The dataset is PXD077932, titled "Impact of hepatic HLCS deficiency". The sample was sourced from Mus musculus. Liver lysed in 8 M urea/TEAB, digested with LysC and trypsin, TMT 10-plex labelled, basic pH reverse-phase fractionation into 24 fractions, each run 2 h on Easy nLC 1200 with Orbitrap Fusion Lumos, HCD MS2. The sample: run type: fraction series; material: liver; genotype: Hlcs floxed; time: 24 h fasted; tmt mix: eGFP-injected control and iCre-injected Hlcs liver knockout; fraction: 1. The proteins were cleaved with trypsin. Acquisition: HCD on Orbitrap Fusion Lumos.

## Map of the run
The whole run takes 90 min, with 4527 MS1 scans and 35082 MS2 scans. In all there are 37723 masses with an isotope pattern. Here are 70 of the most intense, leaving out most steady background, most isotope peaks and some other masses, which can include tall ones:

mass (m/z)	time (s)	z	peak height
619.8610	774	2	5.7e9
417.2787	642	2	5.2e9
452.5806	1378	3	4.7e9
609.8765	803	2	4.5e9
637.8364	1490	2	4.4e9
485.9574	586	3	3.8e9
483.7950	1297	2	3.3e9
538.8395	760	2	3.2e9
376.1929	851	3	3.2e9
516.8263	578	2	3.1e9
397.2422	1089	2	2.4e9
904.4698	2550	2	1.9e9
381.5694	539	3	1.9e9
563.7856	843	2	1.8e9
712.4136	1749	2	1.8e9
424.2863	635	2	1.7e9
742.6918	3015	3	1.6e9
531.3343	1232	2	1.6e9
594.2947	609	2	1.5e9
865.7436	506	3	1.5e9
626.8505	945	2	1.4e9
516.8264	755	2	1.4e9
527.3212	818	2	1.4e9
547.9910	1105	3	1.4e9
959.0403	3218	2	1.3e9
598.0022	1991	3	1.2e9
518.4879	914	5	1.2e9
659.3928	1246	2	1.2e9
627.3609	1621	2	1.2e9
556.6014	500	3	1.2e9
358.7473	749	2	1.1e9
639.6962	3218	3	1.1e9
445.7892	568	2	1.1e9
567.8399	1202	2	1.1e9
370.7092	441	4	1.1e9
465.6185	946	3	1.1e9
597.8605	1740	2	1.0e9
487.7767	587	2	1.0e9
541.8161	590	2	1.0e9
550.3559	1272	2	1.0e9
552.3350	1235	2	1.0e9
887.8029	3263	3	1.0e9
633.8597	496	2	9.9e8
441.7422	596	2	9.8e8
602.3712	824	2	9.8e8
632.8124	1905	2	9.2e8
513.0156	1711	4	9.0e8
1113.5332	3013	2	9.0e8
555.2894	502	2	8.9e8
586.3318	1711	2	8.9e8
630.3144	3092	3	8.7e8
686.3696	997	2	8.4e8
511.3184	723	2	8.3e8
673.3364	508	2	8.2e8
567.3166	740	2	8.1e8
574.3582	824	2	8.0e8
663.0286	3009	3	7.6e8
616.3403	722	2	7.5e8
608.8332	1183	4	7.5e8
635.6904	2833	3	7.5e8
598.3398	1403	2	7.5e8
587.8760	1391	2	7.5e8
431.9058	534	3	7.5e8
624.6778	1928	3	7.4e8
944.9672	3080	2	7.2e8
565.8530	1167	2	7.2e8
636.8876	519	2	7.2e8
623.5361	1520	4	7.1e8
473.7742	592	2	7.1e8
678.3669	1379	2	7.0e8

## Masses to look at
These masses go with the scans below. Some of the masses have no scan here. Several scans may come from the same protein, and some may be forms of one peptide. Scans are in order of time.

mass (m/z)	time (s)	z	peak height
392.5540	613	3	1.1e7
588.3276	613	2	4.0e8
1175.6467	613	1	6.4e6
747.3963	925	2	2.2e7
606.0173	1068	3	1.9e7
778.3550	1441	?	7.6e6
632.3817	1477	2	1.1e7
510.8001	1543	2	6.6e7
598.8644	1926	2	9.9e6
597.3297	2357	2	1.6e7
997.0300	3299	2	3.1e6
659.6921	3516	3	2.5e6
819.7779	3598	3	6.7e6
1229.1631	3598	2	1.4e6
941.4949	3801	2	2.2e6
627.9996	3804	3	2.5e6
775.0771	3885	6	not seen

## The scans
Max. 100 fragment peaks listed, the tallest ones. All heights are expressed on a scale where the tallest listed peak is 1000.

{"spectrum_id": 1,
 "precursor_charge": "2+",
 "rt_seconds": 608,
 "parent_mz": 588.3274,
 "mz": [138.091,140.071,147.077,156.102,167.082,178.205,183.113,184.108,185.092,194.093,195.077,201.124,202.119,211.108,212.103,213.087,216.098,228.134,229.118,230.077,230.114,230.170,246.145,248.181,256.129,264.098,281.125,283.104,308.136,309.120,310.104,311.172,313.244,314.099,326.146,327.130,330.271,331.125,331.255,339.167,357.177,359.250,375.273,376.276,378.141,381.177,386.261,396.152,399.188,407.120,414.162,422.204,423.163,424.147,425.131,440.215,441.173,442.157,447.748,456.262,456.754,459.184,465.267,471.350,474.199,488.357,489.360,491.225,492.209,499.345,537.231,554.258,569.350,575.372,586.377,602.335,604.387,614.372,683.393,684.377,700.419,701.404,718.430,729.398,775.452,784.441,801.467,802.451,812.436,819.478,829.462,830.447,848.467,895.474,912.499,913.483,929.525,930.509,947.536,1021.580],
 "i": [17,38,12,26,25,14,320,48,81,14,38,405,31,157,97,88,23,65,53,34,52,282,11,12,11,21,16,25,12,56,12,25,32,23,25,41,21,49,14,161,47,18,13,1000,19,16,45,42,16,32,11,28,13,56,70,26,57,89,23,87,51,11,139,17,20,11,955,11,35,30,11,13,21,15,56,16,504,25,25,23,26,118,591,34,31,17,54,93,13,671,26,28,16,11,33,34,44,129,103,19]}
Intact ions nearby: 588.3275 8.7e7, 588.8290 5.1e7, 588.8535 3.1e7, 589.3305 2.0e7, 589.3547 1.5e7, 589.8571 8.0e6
Ion assignments:
- y1 +K(+229.16), 376.276
- y2 +L, 489.360
- y3 +D, 604.387
- y4 +N, 718.430
- y5 +T, 819.478
- y6 +Q, 947.536
- b2 +EV, 229.118
- b3 +Q, 357.177
- y1-NH3, 359.250
- y2-H2O, 471.350
- y3-H2O, 586.377
- y4-H2O, 700.419
- y4-NH3, 701.404
- y5-H2O, 801.467
- y5-NH3, 802.451
- y6-H2O, 929.525
- y6-NH3, 930.509
- y6-H2O 2+, 465.267
- b2-H2O, 211.108
- b3-H2O, 339.167
- b4-H2O, 440.215
- b5-H2O, 554.258
- a2, 201.124
- internal-QT-CO, 202.119
- internal-QT-H2O, 212.103
- internal-TN, 216.098
- internal-VQ, 228.134
- internal-ND, 230.077
- internal-QT, 230.114
- internal-TND, 331.125
- internal-QTND, 459.184
- whole tag, 230.170
Likeliest peptide: EVQTNDLK(+229.16) 0.99
Source protein: Small ribosomal subunit protein eS1 (Rps3a, P97351)

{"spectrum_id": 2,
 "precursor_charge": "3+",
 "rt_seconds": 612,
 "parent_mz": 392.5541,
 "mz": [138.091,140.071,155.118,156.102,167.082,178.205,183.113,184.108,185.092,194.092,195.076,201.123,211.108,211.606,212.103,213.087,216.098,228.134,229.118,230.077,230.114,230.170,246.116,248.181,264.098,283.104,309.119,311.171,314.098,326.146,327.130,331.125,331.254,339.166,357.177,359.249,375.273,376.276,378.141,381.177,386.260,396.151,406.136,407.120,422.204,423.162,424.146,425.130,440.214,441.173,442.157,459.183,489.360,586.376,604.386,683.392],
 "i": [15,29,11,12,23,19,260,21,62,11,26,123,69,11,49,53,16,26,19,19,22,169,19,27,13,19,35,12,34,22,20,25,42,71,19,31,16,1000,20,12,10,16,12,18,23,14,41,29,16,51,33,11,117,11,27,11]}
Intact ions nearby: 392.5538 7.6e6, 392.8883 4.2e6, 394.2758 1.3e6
The same neutral mass as scan 1, in a different charge state and at about the same time. Recurring here: scan 1's b2, b3, y1, y2 and y3.
Ion assignments:
- y1 +K(+229.16), 376.276
- y2 +L, 489.360
- y3 +D, 604.386
- b2 +EV, 229.118
- b3 +Q, 357.177
- y1-NH3, 359.249
- y3-H2O, 586.376
- b2-H2O, 211.108
- b3-H2O, 339.166
- b4-H2O, 440.214
- a2, 201.123
- internal-QT-H2O, 212.103
- internal-TN, 216.098
- internal-VQ, 228.134
- internal-ND, 230.077
- internal-QT, 230.114
- internal-TND, 331.125
- internal-QTND, 459.183
- whole tag, 230.170
Likeliest peptide: EVQTNDLK(+229.16) 0.98
Source protein: Small ribosomal subunit protein eS1 (Rps3a, P97351)

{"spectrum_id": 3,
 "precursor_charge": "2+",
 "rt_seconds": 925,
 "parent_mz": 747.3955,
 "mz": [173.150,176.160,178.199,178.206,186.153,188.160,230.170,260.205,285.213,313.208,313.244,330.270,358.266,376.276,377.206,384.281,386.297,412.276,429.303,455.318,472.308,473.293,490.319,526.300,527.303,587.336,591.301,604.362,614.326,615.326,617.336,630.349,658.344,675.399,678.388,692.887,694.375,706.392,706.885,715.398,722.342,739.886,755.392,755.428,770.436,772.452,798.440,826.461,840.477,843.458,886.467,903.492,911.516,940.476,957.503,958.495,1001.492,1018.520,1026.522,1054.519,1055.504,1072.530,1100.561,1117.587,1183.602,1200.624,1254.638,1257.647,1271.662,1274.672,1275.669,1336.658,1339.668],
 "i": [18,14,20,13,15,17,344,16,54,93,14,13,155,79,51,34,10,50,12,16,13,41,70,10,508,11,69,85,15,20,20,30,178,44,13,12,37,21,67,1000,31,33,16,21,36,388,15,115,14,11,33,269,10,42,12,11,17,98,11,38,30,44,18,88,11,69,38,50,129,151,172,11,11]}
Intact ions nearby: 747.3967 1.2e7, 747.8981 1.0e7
Ion assignments:
- y1 +K(+229.16), 376.276
- y2 +N, 490.319
- y3 +N, 604.362
- y4 +A, 675.399
- y5 +P, 772.452
- y6 +M, 903.492
- y7 +D, 1018.520
- y8 +V, 1117.587
- b1 +(+229.16)-M(+15.99), 377.206
- b3 +VD, 591.301
- b4 +M, 722.342
- y1-H2O, 358.266
- y2-H2O, 472.308
- y2-NH3, 473.293
- y3-NH3, 587.336
- y5-NH3, 755.428
- y6-NH3, 886.467
- y7-NH3, 1001.492
- y8-NH3, 1100.561
- b2-CH4SO, 412.276
- b3-CH4SO, 527.303
- b4-CH4SO, 658.344
- b5-CH4SO, 755.392
- b7-CH4SO, 940.476
- b8-CH4SO, 1054.519
- prec-CH4SO 2+, 715.398
- whole tag, 230.170
Likeliest peptide: (+229.16)-M(+15.99)VDMPANNK(+229.16) 0.99
Source protein: Methyltransferase-like 26 (Mettl26, Q9DCS2)

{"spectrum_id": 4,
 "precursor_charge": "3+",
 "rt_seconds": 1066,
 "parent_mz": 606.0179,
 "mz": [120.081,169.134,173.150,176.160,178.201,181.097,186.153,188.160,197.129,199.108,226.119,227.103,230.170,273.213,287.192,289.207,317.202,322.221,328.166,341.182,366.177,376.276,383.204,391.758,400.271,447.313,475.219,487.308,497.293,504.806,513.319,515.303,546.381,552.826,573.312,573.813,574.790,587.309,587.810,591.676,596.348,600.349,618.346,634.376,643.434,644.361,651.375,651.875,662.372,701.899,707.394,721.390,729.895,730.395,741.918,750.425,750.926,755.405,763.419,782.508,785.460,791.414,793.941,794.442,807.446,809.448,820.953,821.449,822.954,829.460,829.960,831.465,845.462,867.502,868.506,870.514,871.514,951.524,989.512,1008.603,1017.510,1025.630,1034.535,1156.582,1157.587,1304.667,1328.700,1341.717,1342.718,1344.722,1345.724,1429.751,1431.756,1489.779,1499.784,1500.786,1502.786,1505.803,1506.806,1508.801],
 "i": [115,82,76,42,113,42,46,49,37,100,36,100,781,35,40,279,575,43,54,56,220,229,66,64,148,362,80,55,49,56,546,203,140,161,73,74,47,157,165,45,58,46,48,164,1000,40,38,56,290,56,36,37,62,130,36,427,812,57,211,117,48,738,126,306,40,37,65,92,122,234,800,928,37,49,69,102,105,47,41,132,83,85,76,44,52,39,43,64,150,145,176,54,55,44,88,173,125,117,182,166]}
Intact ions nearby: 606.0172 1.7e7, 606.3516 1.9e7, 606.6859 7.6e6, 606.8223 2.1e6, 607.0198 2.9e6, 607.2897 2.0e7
Ion assignments:
- y1 +K(+229.16), 376.276
- y2 +A, 447.313
- y3 +V, 546.381
- y4 +P, 643.434
- y4 2+, 322.221
- y5 2+ +R, 400.271
- y7 +PE, 1025.630
- y7 2+, 513.319
- y9 2+ +FE, 651.375
- y10 2+ +T, 701.899
- y11 2+ +P, 750.425
- b1 +(+229.16)-S, 317.202
- b3 +PT, 515.303
- b4 +F, 662.372
- b5 +E, 791.414
- b7 +PE, 1017.510
- b8 2+ +R, 587.309
- y5-NH3, 782.508
- y5-NH3 2+, 391.758
- y7-NH3, 1008.603
- y7-NH3 2+, 504.806
- y11-NH3 2+, 741.918
- b3-H2O, 497.293
- b4-H2O, 644.361
- b8-NH3, 1156.582
- a1, 289.207
- a3, 487.308
- a4, 634.376
- a5, 763.419
- a7, 989.512
- internal-PER, 383.204
- internal-PTFE, 475.219
- imm F, 120.081
- whole tag, 230.170
- b8 2+ 13C, 587.810
- y9 2+ 13C, 651.875
- b8-NH3 13C, 1157.587
Likeliest peptide: (+229.16)-SPTFEPERPVAK(+229.16) 0.99
Source protein: Secernin-3 (Scrn3, Q3TMH2)

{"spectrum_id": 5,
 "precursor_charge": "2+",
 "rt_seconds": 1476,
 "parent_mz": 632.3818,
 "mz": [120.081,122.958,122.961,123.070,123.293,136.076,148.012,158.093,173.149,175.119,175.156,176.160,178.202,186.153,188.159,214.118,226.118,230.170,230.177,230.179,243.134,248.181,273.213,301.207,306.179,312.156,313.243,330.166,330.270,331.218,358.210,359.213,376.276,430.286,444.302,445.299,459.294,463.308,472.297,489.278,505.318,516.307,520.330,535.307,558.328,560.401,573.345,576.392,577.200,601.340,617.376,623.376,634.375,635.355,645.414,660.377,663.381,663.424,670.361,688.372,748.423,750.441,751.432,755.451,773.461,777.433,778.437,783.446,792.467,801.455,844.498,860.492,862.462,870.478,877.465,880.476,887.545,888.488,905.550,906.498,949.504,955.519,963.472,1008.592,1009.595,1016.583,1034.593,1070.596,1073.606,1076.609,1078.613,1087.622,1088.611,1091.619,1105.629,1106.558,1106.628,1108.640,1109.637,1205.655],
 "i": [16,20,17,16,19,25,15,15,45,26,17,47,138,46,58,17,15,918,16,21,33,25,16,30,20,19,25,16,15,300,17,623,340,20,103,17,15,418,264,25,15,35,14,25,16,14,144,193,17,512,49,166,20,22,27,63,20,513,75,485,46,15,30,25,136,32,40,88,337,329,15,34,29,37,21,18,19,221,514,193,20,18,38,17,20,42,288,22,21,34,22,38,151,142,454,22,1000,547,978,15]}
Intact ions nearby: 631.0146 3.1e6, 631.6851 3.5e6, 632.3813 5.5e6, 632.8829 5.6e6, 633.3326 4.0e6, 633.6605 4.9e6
Ion assignments:
- y1 +K(+229.16), 376.276
- y2 +S, 463.308
- y3 +L, 576.392
- y4 +S, 663.424
- y5 +E, 792.467
- y6 +L, 905.550
- b1 +(+229.16)-E, 359.213
- b2 +L, 472.297
- b3 +E, 601.340
- b4 +S, 688.372
- b5 +L, 801.455
- b6 +S, 888.488
- y2-H2O, 445.299
- y4-H2O, 645.414
- y6-H2O, 887.545
- b4-H2O, 670.361
- b5-H2O, 783.446
- b6-H2O, 870.478
- a1, 331.218
- a2, 444.302
- a3, 573.345
- a4, 660.377
- a5, 773.461
- a6, 860.492
- prec-H2O 2+, 623.376
- internal-LE, 243.134
- internal-LES-H2O, 312.156
- internal-LES, 330.166
- whole tag, 230.170
Likeliest peptide: (+229.16)-ELESLSK(+229.16) 0.99
Source protein: Ubiquitin/ISG15-conjugating enzyme E2 L6 (Ube2l6, Q9QZU9)

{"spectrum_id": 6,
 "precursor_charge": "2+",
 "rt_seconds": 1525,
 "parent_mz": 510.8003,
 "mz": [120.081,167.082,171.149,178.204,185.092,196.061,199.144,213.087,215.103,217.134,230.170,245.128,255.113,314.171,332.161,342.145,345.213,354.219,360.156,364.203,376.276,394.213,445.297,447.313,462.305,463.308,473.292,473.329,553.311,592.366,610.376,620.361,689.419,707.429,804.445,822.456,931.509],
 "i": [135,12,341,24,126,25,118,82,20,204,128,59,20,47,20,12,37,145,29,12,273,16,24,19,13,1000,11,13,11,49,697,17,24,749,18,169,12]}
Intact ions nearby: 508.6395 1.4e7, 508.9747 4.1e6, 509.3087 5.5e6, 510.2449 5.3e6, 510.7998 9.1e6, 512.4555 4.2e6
Ion assignments:
- y1 +K(+229.16), 376.276
- y2 +S, 463.308
- y3 +F, 610.376
- y4 +P, 707.429
- y4 2+, 354.219
- y5 +D, 822.456
- b2 +VV, 199.144
- b3 +D, 314.171
- y2-H2O, 445.297
- y3-H2O, 592.366
- y4-H2O, 689.419
- y4-H2O 2+, 345.213
- y5-H2O, 804.445
- a2, 171.149
- internal-DP-CO, 185.092
- internal-DP, 213.087
- internal-VD, 215.103
- internal-PF-CO, 217.134
- internal-PF, 245.128
- internal-PFS, 332.161
- internal-DPF, 360.156
- imm F, 120.081
- whole tag, 230.170
Likeliest peptide: VVDPFSK(+229.16) 0.98
Source protein: Small ribosomal subunit protein eS1 (Rps3a, P97351)

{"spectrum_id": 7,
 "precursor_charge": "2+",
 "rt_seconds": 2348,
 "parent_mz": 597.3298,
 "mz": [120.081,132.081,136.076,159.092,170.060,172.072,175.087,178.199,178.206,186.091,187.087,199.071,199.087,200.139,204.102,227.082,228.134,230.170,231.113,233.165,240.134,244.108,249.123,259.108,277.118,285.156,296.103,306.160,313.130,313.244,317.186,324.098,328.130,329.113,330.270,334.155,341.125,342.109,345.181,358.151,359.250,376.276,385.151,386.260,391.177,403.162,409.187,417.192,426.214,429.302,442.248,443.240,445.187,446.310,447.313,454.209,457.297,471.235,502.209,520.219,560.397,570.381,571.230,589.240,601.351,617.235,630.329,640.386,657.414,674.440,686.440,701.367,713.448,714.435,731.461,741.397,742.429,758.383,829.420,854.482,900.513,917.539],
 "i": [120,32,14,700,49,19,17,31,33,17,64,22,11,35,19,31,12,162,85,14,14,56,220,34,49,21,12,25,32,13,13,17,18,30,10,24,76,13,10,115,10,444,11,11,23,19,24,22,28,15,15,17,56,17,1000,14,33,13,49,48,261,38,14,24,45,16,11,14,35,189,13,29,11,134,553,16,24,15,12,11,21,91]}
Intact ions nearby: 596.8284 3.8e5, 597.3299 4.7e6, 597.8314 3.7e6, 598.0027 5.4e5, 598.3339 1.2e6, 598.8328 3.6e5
Ion assignments:
- y1 +K(+229.16), 376.276
- y2 +A, 447.313
- y3 +I, 560.397
- y4 +N, 674.440
- y5 +G, 731.461
- y6 +W, 917.539
- b2 +EF, 277.118
- b4 +WG, 520.219
- y1-NH3, 359.250
- y2-H2O, 429.302
- y4-NH3, 657.414
- y5-NH3, 714.435
- y6-NH3, 900.513
- b2-H2O, 259.108
- b3-H2O, 445.187
- b4-H2O, 502.209
- b5-NH3, 617.235
- a2, 249.123
- internal-GN, 172.072
- internal-NI-CO, 200.139
- internal-NI, 228.134
- internal-WG, 244.108
- internal-GNI, 285.156
- internal-FW-CO, 306.160
- internal-FW, 334.155
- internal-WGN, 358.151
- internal-FWG, 391.177
- internal-WGNI, 471.235
- imm F, 120.081
- imm W, 159.092
- whole tag, 230.170
Likeliest peptide: EFWGNIAK(+229.16) 0.99
Source protein: Acetyl-coenzyme A synthetase, cytoplasmic (Acss2, Q9QXG4)

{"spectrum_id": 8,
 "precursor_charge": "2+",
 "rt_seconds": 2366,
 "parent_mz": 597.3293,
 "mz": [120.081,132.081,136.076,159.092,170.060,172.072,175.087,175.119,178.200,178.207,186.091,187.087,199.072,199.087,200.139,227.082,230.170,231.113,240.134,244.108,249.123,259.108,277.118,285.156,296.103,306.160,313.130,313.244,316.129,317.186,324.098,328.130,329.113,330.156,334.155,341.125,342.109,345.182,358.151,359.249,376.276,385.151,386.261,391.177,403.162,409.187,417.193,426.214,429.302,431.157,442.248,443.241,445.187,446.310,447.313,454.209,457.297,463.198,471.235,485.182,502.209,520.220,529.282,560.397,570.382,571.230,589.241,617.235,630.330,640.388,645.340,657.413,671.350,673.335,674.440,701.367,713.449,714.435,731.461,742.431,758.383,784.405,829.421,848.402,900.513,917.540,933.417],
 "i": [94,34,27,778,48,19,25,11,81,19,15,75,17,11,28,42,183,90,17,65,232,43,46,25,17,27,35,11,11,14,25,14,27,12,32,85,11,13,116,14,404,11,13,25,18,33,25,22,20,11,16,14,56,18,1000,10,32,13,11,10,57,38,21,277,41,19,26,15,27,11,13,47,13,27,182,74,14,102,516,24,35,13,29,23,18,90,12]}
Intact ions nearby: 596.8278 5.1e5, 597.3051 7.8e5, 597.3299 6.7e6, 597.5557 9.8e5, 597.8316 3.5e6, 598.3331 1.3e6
The same precursor as scan 7 and at about the same time. The peaks in common include scan 7's b2, b4, y1, y2, y3, y4, y5 and y6.
Ion assignments:
- y1 +K(+229.16), 376.276
- y2 +A, 447.313
- y3 +I, 560.397
- y4 +N, 674.440
- y5 +G, 731.461
- y6 +W, 917.540
- b2 +EF, 277.118
- b3 +W, 463.198
- b4 +G, 520.220
- y1-NH3, 359.249
- y2-H2O, 429.302
- y4-NH3, 657.413
- y5-NH3, 714.435
- y6-NH3, 900.513
- b2-H2O, 259.108
- b3-H2O, 445.187
- b4-H2O, 502.209
- b5-NH3, 617.235
- a2, 249.123
- internal-GN, 172.072
- internal-WG, 244.108
- internal-GNI, 285.156
- internal-FW-CO, 306.160
- internal-FW, 334.155
- internal-WGN, 358.151
- internal-FWG, 391.177
- internal-WGNI, 471.235
- imm F, 120.081
- imm W, 159.092
- whole tag, 230.170
Likeliest peptide: EFWGNIAK(+229.16) 0.99
Source protein: Acetyl-coenzyme A synthetase, cytoplasmic (Acss2, Q9QXG4)

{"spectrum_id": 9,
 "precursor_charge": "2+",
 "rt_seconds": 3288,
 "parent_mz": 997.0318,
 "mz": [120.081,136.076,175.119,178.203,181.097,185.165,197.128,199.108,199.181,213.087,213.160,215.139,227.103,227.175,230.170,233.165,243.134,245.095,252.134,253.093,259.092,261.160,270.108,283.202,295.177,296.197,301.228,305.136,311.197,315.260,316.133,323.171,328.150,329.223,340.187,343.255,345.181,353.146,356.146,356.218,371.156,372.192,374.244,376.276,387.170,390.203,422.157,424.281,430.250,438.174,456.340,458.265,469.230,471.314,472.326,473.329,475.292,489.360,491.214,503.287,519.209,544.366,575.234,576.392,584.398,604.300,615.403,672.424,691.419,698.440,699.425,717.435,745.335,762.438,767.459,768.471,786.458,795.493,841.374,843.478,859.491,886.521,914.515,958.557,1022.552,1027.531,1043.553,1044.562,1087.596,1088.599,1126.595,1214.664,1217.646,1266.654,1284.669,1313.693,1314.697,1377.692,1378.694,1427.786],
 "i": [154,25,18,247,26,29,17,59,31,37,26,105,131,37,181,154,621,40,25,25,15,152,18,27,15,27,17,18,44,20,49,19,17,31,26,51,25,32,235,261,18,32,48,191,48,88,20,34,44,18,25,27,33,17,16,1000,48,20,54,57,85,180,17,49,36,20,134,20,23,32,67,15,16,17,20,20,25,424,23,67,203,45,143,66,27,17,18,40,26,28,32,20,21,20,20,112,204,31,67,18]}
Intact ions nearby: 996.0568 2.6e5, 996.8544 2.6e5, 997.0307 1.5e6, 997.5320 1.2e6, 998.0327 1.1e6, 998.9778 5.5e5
Ion assignments:
- y1 +K(+229.16), 376.276
- y2 +P, 473.329
- y3 +A, 544.366
- y4 +A, 615.403
- y5 +M(+15.99), 762.438
- y6 +P, 859.491
- y7 +Y, 1022.552
- y10 +PEE, 1377.692
- b2 +LE, 243.134
- b3 +L, 356.218
- b4 +F, 503.287
- y5-CH4SO, 698.440
- y6-CH4SO, 795.493
- y7-CH4SO, 958.557
- y8-CH4SO, 1087.596
- y10-CH4SO, 1313.693
- a2, 215.139
- a4, 475.292
- internal-PE-CO, 199.108
- internal-PE, 227.103
- internal-LF-CO, 233.165
- internal-PM(+15.99), 245.095
- internal-EE, 259.092
- internal-LF, 261.160
- internal-PM(+15.99)A, 316.133
- internal-LPE, 340.187
- internal-PEE, 356.146
- internal-ELF-H2O, 372.192
- internal-LFL, 374.244
- internal-PM(+15.99)AA, 387.170
- internal-ELF, 390.203
- internal-EEY, 422.157
- internal-LPEE, 469.230
- internal-PEEY, 519.209
- imm F, 120.081
- imm Y, 136.076
- whole tag, 230.170
- y8-CH4SO 13C, 1088.599
Likeliest peptide: LELFLPEEYPM(+15.99)AAPK(+229.16) 0.99
Source protein: Ubiquitin-conjugating enzyme E2 N (Ube2n, P61089)

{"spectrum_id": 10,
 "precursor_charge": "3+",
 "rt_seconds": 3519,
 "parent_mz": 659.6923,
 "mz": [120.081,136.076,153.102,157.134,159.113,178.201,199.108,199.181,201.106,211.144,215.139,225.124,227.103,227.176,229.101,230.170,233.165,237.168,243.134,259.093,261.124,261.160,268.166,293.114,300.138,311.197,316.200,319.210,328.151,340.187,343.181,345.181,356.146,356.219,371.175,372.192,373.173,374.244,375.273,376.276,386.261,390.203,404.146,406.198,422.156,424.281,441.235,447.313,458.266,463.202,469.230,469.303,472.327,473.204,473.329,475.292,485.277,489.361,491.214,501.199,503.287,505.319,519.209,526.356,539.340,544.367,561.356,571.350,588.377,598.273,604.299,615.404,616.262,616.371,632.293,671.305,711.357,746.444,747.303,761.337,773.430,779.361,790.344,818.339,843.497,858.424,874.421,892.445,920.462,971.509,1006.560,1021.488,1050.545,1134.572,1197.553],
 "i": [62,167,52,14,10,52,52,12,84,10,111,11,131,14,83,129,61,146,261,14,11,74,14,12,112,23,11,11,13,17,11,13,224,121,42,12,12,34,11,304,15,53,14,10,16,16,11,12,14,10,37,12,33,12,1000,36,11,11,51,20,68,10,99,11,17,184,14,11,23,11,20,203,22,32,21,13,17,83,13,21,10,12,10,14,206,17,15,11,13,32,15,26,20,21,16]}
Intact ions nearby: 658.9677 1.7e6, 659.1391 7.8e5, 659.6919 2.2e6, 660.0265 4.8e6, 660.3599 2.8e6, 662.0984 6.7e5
Relative to scan 9, the neutral mass is about 15.99 Da lighter. The peaks in common include that scan's b2, b3, b4, y1, y2, y3 and y4. Moved by the same mass: that scan's y5 to 746.444, y6 to 843.497, y7 to 1006.560.
Ion assignments:
- y1 +K(+229.16), 376.276
- y2 +P, 473.329
- y2 2+, 237.168
- y3 +A, 544.367
- y4 +A, 615.404
- y5 +M, 746.444
- y6 +P, 843.497
- y7 +Y, 1006.560
- b2 +LE, 243.134
- b3 +L, 356.219
- b4 +F, 503.287
- b5 +L, 616.371
- b8 +PEE, 971.509
- b9 +Y, 1134.572
- y3-H2O, 526.356
- b2-H2O, 225.124
- b4-H2O, 485.277
- a2, 215.139
- a4, 475.292
- a5, 588.377
- internal-PE-CO, 199.108
- internal-PM-CO, 201.106
- internal-LP, 211.144
- internal-PE, 227.103
- internal-PM, 229.101
- internal-LF-CO, 233.165
- internal-EE, 259.093
- internal-YP, 261.124
- internal-LF, 261.160
- internal-EY, 293.114
- internal-PMA, 300.138
- internal-LPE, 340.187
- internal-PEE, 356.146
- internal-PMAA, 371.175
- internal-ELF-H2O, 372.192
- internal-LFL, 374.244
- internal-ELF, 390.203
- internal-EEY-H2O, 404.146
- internal-EEY, 422.156
- internal-YPMA, 463.202
- internal-LPEE, 469.230
- internal-PEEY, 519.209
- internal-PEEYP, 616.262
- internal-PEEYPM, 747.303
- imm F, 120.081
- imm Y, 136.076
- whole tag, 230.170
Likeliest peptide: LELFLPEEYPMAAPK(+229.16) 0.99
Source protein: Ubiquitin-conjugating enzyme E2 N (Ube2n, P61089)

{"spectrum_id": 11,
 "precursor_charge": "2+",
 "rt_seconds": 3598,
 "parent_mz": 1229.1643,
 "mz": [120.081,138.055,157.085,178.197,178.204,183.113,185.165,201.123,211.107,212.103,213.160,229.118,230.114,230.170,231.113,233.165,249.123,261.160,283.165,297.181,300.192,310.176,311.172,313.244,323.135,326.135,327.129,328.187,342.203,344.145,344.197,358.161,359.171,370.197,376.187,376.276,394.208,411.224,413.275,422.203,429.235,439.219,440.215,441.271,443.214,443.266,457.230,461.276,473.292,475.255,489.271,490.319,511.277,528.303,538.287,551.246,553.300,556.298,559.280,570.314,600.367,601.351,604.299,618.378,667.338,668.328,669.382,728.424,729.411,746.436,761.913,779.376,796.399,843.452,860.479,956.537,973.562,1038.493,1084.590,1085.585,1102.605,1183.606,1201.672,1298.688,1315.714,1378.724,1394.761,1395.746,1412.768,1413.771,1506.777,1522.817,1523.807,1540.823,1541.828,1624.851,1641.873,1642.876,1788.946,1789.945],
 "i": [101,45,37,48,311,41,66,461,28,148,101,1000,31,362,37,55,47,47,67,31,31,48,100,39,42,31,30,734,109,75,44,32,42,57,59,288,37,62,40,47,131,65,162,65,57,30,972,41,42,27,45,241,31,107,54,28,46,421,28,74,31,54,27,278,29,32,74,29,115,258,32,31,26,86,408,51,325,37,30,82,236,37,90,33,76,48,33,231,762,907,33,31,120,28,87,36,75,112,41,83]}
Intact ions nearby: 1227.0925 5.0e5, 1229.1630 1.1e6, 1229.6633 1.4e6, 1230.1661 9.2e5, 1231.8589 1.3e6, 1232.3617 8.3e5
Ion assignments:
- y1 +K(+229.16), 376.276
- y2 +N, 490.319
- y3 +Q, 618.378
- y4 +Q, 746.436
- y5 +N, 860.479
- y6 +L, 973.562
- y7 +E, 1102.605
- y8 +V, 1201.672
- y9 +N, 1315.714
- y10 +P, 1412.768
- y11 +Q, 1540.823
- y12 +T, 1641.873
- y13 +F, 1788.946
- b2 +DI, 229.118
- b3 +V, 328.187
- b4 +E, 457.230
- b5 +V, 556.298
- b6 +L, 669.382
- y2-NH3, 473.292
- y3-H2O, 600.367
- y3-NH3, 601.351
- y4-H2O, 728.424
- y4-NH3, 729.411
- y5-NH3, 843.452
- y6-NH3, 956.537
- y7-H2O, 1084.590
- y7-NH3, 1085.585
- y9-NH3, 1298.688
- y10-H2O, 1394.761
- y10-NH3, 1395.746
- y11-H2O, 1522.817
- y11-NH3, 1523.807
- y11-H2O 2+, 761.913
- y12-NH3, 1624.851
- b2-H2O, 211.107
- b3-H2O, 310.176
- b4-H2O, 439.219
- b5-H2O, 538.287
- a2, 201.123
- a3, 300.192
- a4, 429.235
- a5, 528.303
- internal-IV-CO, 185.165
- internal-PN, 212.103
- internal-IV, 213.160
- internal-TQ, 230.114
- internal-FT-H2O, 231.113
- internal-LF-CO, 233.165
- internal-FT, 249.123
- internal-LF, 261.160
- internal-PNV, 311.172
- internal-IVE, 342.203
- internal-PNVE, 440.215
- internal-IVEV, 441.271
- internal-VLFT, 461.276
- internal-EVLF, 489.271
- internal-PNVEL, 553.300
- internal-PNVELN, 667.338
- imm F, 120.081
- whole tag, 230.170
- y10 13C, 1413.771
- y12 13C, 1642.876
- y13 13C, 1789.945
Likeliest peptide: DIVEVLFTQPNVELNQQNK(+229.16) 0.99
Source protein: Osteoclast-stimulating factor 1 (Ostf1, Q62422)

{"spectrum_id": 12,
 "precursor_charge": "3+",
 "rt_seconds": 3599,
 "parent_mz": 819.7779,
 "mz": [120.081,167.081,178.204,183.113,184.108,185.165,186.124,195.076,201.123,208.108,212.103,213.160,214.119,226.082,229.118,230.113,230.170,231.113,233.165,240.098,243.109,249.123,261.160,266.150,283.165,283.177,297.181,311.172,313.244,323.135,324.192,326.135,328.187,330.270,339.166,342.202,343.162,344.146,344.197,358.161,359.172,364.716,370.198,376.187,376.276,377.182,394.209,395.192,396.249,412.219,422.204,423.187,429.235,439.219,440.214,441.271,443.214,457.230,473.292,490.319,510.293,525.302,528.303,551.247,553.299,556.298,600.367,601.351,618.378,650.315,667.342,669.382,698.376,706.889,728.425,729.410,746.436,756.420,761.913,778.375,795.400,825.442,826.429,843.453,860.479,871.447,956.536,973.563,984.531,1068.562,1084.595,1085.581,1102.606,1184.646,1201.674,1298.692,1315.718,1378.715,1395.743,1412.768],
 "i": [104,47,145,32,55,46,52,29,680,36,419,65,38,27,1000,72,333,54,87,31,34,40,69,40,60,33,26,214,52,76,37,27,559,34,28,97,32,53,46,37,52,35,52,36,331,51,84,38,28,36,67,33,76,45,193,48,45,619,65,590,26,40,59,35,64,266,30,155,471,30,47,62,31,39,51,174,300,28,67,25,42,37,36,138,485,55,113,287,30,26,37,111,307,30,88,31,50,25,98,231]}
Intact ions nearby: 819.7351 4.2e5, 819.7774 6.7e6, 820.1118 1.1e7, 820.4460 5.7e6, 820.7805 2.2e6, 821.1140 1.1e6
Same neutral mass as scan 11, at another charge and at about the same time. Recurring here: scan 11's y3, y4, y5, y6, y7, y8, y9 and y10.
Ion assignments:
- y1 +K(+229.16), 376.276
- y2 +N, 490.319
- y3 +Q, 618.378
- y4 +Q, 746.436
- y5 +N, 860.479
- y6 +L, 973.563
- y7 +E, 1102.606
- y8 +V, 1201.674
- y9 +N, 1315.718
- y10 +P, 1412.768
- y10 2+, 706.889
- b2 +DI, 229.118
- b3 +V, 328.187
- b4 +E, 457.230
- b5 +V, 556.298
- b6 +L, 669.382
- y2-NH3, 473.292
- y3-H2O, 600.367
- y4-H2O, 728.425
- y4-NH3, 729.410
- y5-NH3, 843.453
- y6-NH3, 956.536
- y7-H2O, 1084.595
- y7-NH3, 1085.581
- y8-NH3, 1184.646
- y9-NH3, 1298.692
- y10-NH3, 1395.743
- y10-NH3 2+, 698.376
- y11-H2O 2+, 761.913
- b4-H2O, 439.219
- a2, 201.123
- a4, 429.235
- a5, 528.303
- internal-PN-CO, 184.108
- internal-IV-CO, 185.165
- internal-NV-CO, 186.124
- internal-PN, 212.103
- internal-IV, 213.160
- internal-NV, 214.119
- internal-TQ, 230.113
- internal-FT-H2O, 231.113
- internal-LF-CO, 233.165
- internal-NQ, 243.109
- internal-FT, 249.123
- internal-LF, 261.160
- internal-PNV, 311.172
- internal-IVE-H2O, 324.192
- internal-IVE, 342.202
- internal-NVE, 343.162
- internal-FTQ-H2O, 359.172
- internal-FTQ, 377.182
- internal-PNVE, 440.214
- internal-IVEV, 441.271
- internal-PNVEL, 553.299
- internal-PNVELN, 667.342
- imm F, 120.081
- whole tag, 230.170
Likeliest peptide: DIVEVLFTQPNVELNQQNK(+229.16) 0.99
Source protein: Osteoclast-stimulating factor 1 (Ostf1, Q62422)

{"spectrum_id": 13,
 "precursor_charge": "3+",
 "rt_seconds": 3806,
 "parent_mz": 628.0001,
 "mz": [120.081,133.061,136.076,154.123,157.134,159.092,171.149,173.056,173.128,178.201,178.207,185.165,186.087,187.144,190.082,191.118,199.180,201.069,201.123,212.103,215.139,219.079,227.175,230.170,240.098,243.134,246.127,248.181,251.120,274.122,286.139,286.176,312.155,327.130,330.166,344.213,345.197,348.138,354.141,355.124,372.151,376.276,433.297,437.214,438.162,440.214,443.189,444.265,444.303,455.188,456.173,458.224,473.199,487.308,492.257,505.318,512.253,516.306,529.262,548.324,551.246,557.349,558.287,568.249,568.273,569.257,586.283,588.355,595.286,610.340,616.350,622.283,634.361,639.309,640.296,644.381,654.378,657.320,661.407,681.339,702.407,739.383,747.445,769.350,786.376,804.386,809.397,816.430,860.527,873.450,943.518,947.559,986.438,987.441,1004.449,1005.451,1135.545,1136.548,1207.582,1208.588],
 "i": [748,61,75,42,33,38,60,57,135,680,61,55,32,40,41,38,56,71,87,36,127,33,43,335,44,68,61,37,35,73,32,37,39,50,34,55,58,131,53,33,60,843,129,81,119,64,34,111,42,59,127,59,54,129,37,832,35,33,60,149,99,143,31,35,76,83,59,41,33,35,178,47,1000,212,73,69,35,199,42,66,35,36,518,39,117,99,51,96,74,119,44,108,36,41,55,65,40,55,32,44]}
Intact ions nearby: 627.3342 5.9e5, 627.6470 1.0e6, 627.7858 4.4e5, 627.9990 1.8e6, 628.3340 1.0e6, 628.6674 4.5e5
Ion assignments:
- y1 +K(+229.16), 376.276
- y2 +E, 505.318
- y3 +E, 634.361
- y4 +L, 747.445
- y5 +L, 860.527
- y6 +S, 947.559
- b2 +QG, 186.087
- b4 +AD, 372.151
- b5 +T, 473.199
- b6 +L, 586.283
- b7 +A, 657.320
- b8 +F, 804.386
- b11 +MSL, 1135.545
- y2-H2O, 487.308
- y3-H2O, 616.350
- b3-NH3, 240.098
- b4-H2O, 354.141
- b4-NH3, 355.124
- b5-H2O, 455.188
- b5-NH3, 456.173
- b6-H2O, 568.273
- b6-NH3, 569.257
- b7-H2O, 639.309
- b7-NH3, 640.296
- b8-H2O, 786.376
- b10-H2O, 1004.449
- a6, 558.287
- internal-SL-CO, 173.128
- internal-TL-CO, 187.144
- internal-LL-CO, 199.180
- internal-MS-H2O, 201.069
- internal-SL, 201.123
- internal-TL, 215.139
- internal-MS, 219.079
- internal-LL, 227.175
- internal-LE, 243.134
- internal-TLA, 286.176
- internal-DTL-H2O, 312.155
- internal-DTL, 330.166
- imm F, 120.081
- whole tag, 230.170
- b10-H2O 13C, 1005.451
- b11 13C, 1136.548
Likeliest peptide: QGADTLAFMSLLEEK(+229.16) 0.99
Source protein: Metaxin-1 (Mtx1, P47802)

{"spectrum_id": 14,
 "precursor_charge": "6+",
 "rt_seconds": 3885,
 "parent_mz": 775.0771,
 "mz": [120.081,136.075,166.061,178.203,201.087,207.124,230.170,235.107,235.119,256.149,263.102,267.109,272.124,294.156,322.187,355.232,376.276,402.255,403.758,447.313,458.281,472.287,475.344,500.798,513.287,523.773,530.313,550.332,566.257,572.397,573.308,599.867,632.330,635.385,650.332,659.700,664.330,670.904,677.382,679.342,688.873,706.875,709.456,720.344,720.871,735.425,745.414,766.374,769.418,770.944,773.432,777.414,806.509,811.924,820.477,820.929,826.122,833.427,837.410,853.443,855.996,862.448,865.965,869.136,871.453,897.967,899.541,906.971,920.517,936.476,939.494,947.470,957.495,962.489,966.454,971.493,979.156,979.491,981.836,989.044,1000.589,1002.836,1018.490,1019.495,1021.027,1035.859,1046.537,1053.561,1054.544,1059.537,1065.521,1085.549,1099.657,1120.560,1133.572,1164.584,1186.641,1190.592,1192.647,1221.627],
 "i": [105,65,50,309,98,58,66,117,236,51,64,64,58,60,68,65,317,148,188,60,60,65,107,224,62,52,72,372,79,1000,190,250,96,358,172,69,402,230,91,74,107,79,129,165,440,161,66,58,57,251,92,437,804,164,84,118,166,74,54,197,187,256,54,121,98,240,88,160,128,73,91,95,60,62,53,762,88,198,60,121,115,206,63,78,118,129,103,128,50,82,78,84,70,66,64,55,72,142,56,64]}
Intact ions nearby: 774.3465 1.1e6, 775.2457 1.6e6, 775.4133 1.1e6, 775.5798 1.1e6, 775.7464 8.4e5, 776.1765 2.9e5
Ion assignments:
- y1 +K(+229.16), 376.276
- y2 +V, 475.344
- y3 +P, 572.397
- y4 +H, 709.456
- y4 2+, 355.232
- y5 +P, 806.509
- y5 2+, 403.758
- y6 2+ +H, 472.287
- y7 +G, 1000.589
- y7 2+, 500.798
- y8 +V, 1099.657
- y8 2+, 550.332
- y9 2+ +V, 599.867
- y10 2+ +A, 635.385
- y11 2+ +A, 670.904
- y12 2+ +E, 735.425
- y13 2+ +A, 770.944
- y14 2+ +V, 820.477
- y15 2+ +A, 855.996
- y16 2+ +E, 920.517
- y17 2+ +H, 989.044
- y17 3+, 659.700
- y18 2+ +E, 1053.561
- y20 3+ +LV, 773.432
- y22 3+ +SA, 826.122
- y23 3+ +E, 869.136
- b2 +(+229.16)-ID, 458.281
- b3 +D, 573.308
- b4 +M(+15.99), 720.344
- b5 +L, 833.427
- b6 +N, 947.470
- b7 +V, 1046.537
- b8 +S, 1133.572
- b9 +G, 1190.592
- b10 2+ +H, 664.330
- b11 2+ +L, 720.871
- b12 2+ +L, 777.414
- b13 2+ +S, 820.929
- b14 2+ +T, 871.453
- b15 2+ +A, 906.971
- b16 2+ +E, 971.493
- b17 2+ +V, 1021.027
- b18 2+ +E, 1085.549
- b20 2+ +SA, 1164.584
- b25 3+, 979.156
- b26 3+ +A, 1002.836
- b27 3+ +V, 1035.859
- b28 3+ +A, 1059.537
- y21-NH3 2+, 1186.641
- b13-H2O 2+, 811.924
- b14-H2O 2+, 862.448
- b15-H2O 2+, 897.967
- b16-H2O 2+, 962.489
- b19-NH3 2+, 1120.560
- internal-AE, 201.087
- internal-HP-CO, 207.124
- internal-HP, 235.119
- internal-EH, 267.109
- internal-AEA, 272.124
- internal-VGH, 294.156
- whole tag, 230.170
- b25 3+ 13C, 979.491
Likeliest peptide: (+229.16)-IDDM(+15.99)LNVSGHLLSTAEVESALVEHEAVAEAAVVGHPHPVK(+229.16) 0.99
Source protein: Acetyl-coenzyme A synthetase, cytoplasmic (Acss2, Q9QXG4)

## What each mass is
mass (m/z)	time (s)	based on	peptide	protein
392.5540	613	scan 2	EVQTNDLK(+229.16)	Rps3a
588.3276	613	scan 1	EVQTNDLK(+229.16)	Rps3a
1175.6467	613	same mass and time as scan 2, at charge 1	EVQTNDLK(+229.16)	Rps3a
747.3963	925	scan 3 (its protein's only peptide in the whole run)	(+229.16)-M(+15.99)VDMPANNK(+229.16)	Mettl26 (rests on one peptide)
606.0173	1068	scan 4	(+229.16)-SPTFEPERPVAK(+229.16)	Scrn3
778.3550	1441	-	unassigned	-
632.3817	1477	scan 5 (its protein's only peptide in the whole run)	(+229.16)-ELESLSK(+229.16)	Ube2l6 (rests on one peptide)
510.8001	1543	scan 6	VVDPFSK(+229.16)	Rps3a
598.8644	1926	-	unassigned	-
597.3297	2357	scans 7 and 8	EFWGNIAK(+229.16)	Acss2
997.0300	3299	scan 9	LELFLPEEYPM(+15.99)AAPK(+229.16)	Ube2n
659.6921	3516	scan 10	LELFLPEEYPMAAPK(+229.16)	Ube2n
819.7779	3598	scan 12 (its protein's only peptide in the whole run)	DIVEVLFTQPNVELNQQNK(+229.16)	Ostf1 (rests on one peptide)
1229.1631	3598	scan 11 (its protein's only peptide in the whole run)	DIVEVLFTQPNVELNQQNK(+229.16)	Ostf1 (rests on one peptide)
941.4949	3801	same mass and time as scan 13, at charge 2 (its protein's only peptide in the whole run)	QGADTLAFMSLLEEK(+229.16)	Mtx1 (rests on one peptide)
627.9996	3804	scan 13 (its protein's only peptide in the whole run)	QGADTLAFMSLLEEK(+229.16)	Mtx1 (rests on one peptide)
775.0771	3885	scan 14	(+229.16)-IDDM(+15.99)LNVSGHLLSTAEVESALVEHEAVAEAAVVGHPHPVK(+229.16)	Acss2

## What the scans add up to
- Scans 1, 2 and 6: 2 peptides of Small ribosomal subunit protein eS1 (Rps3a, P97351). These scans cover residues 21-27 and 175-182 of its 264 residues.
- Scans 7, 8 and 14: 2 peptides of Acetyl-coenzyme A synthetase, cytoplasmic (Acss2, Q9QXG4). These scans cover residues 60-67 and 568-607 of its 701 residues.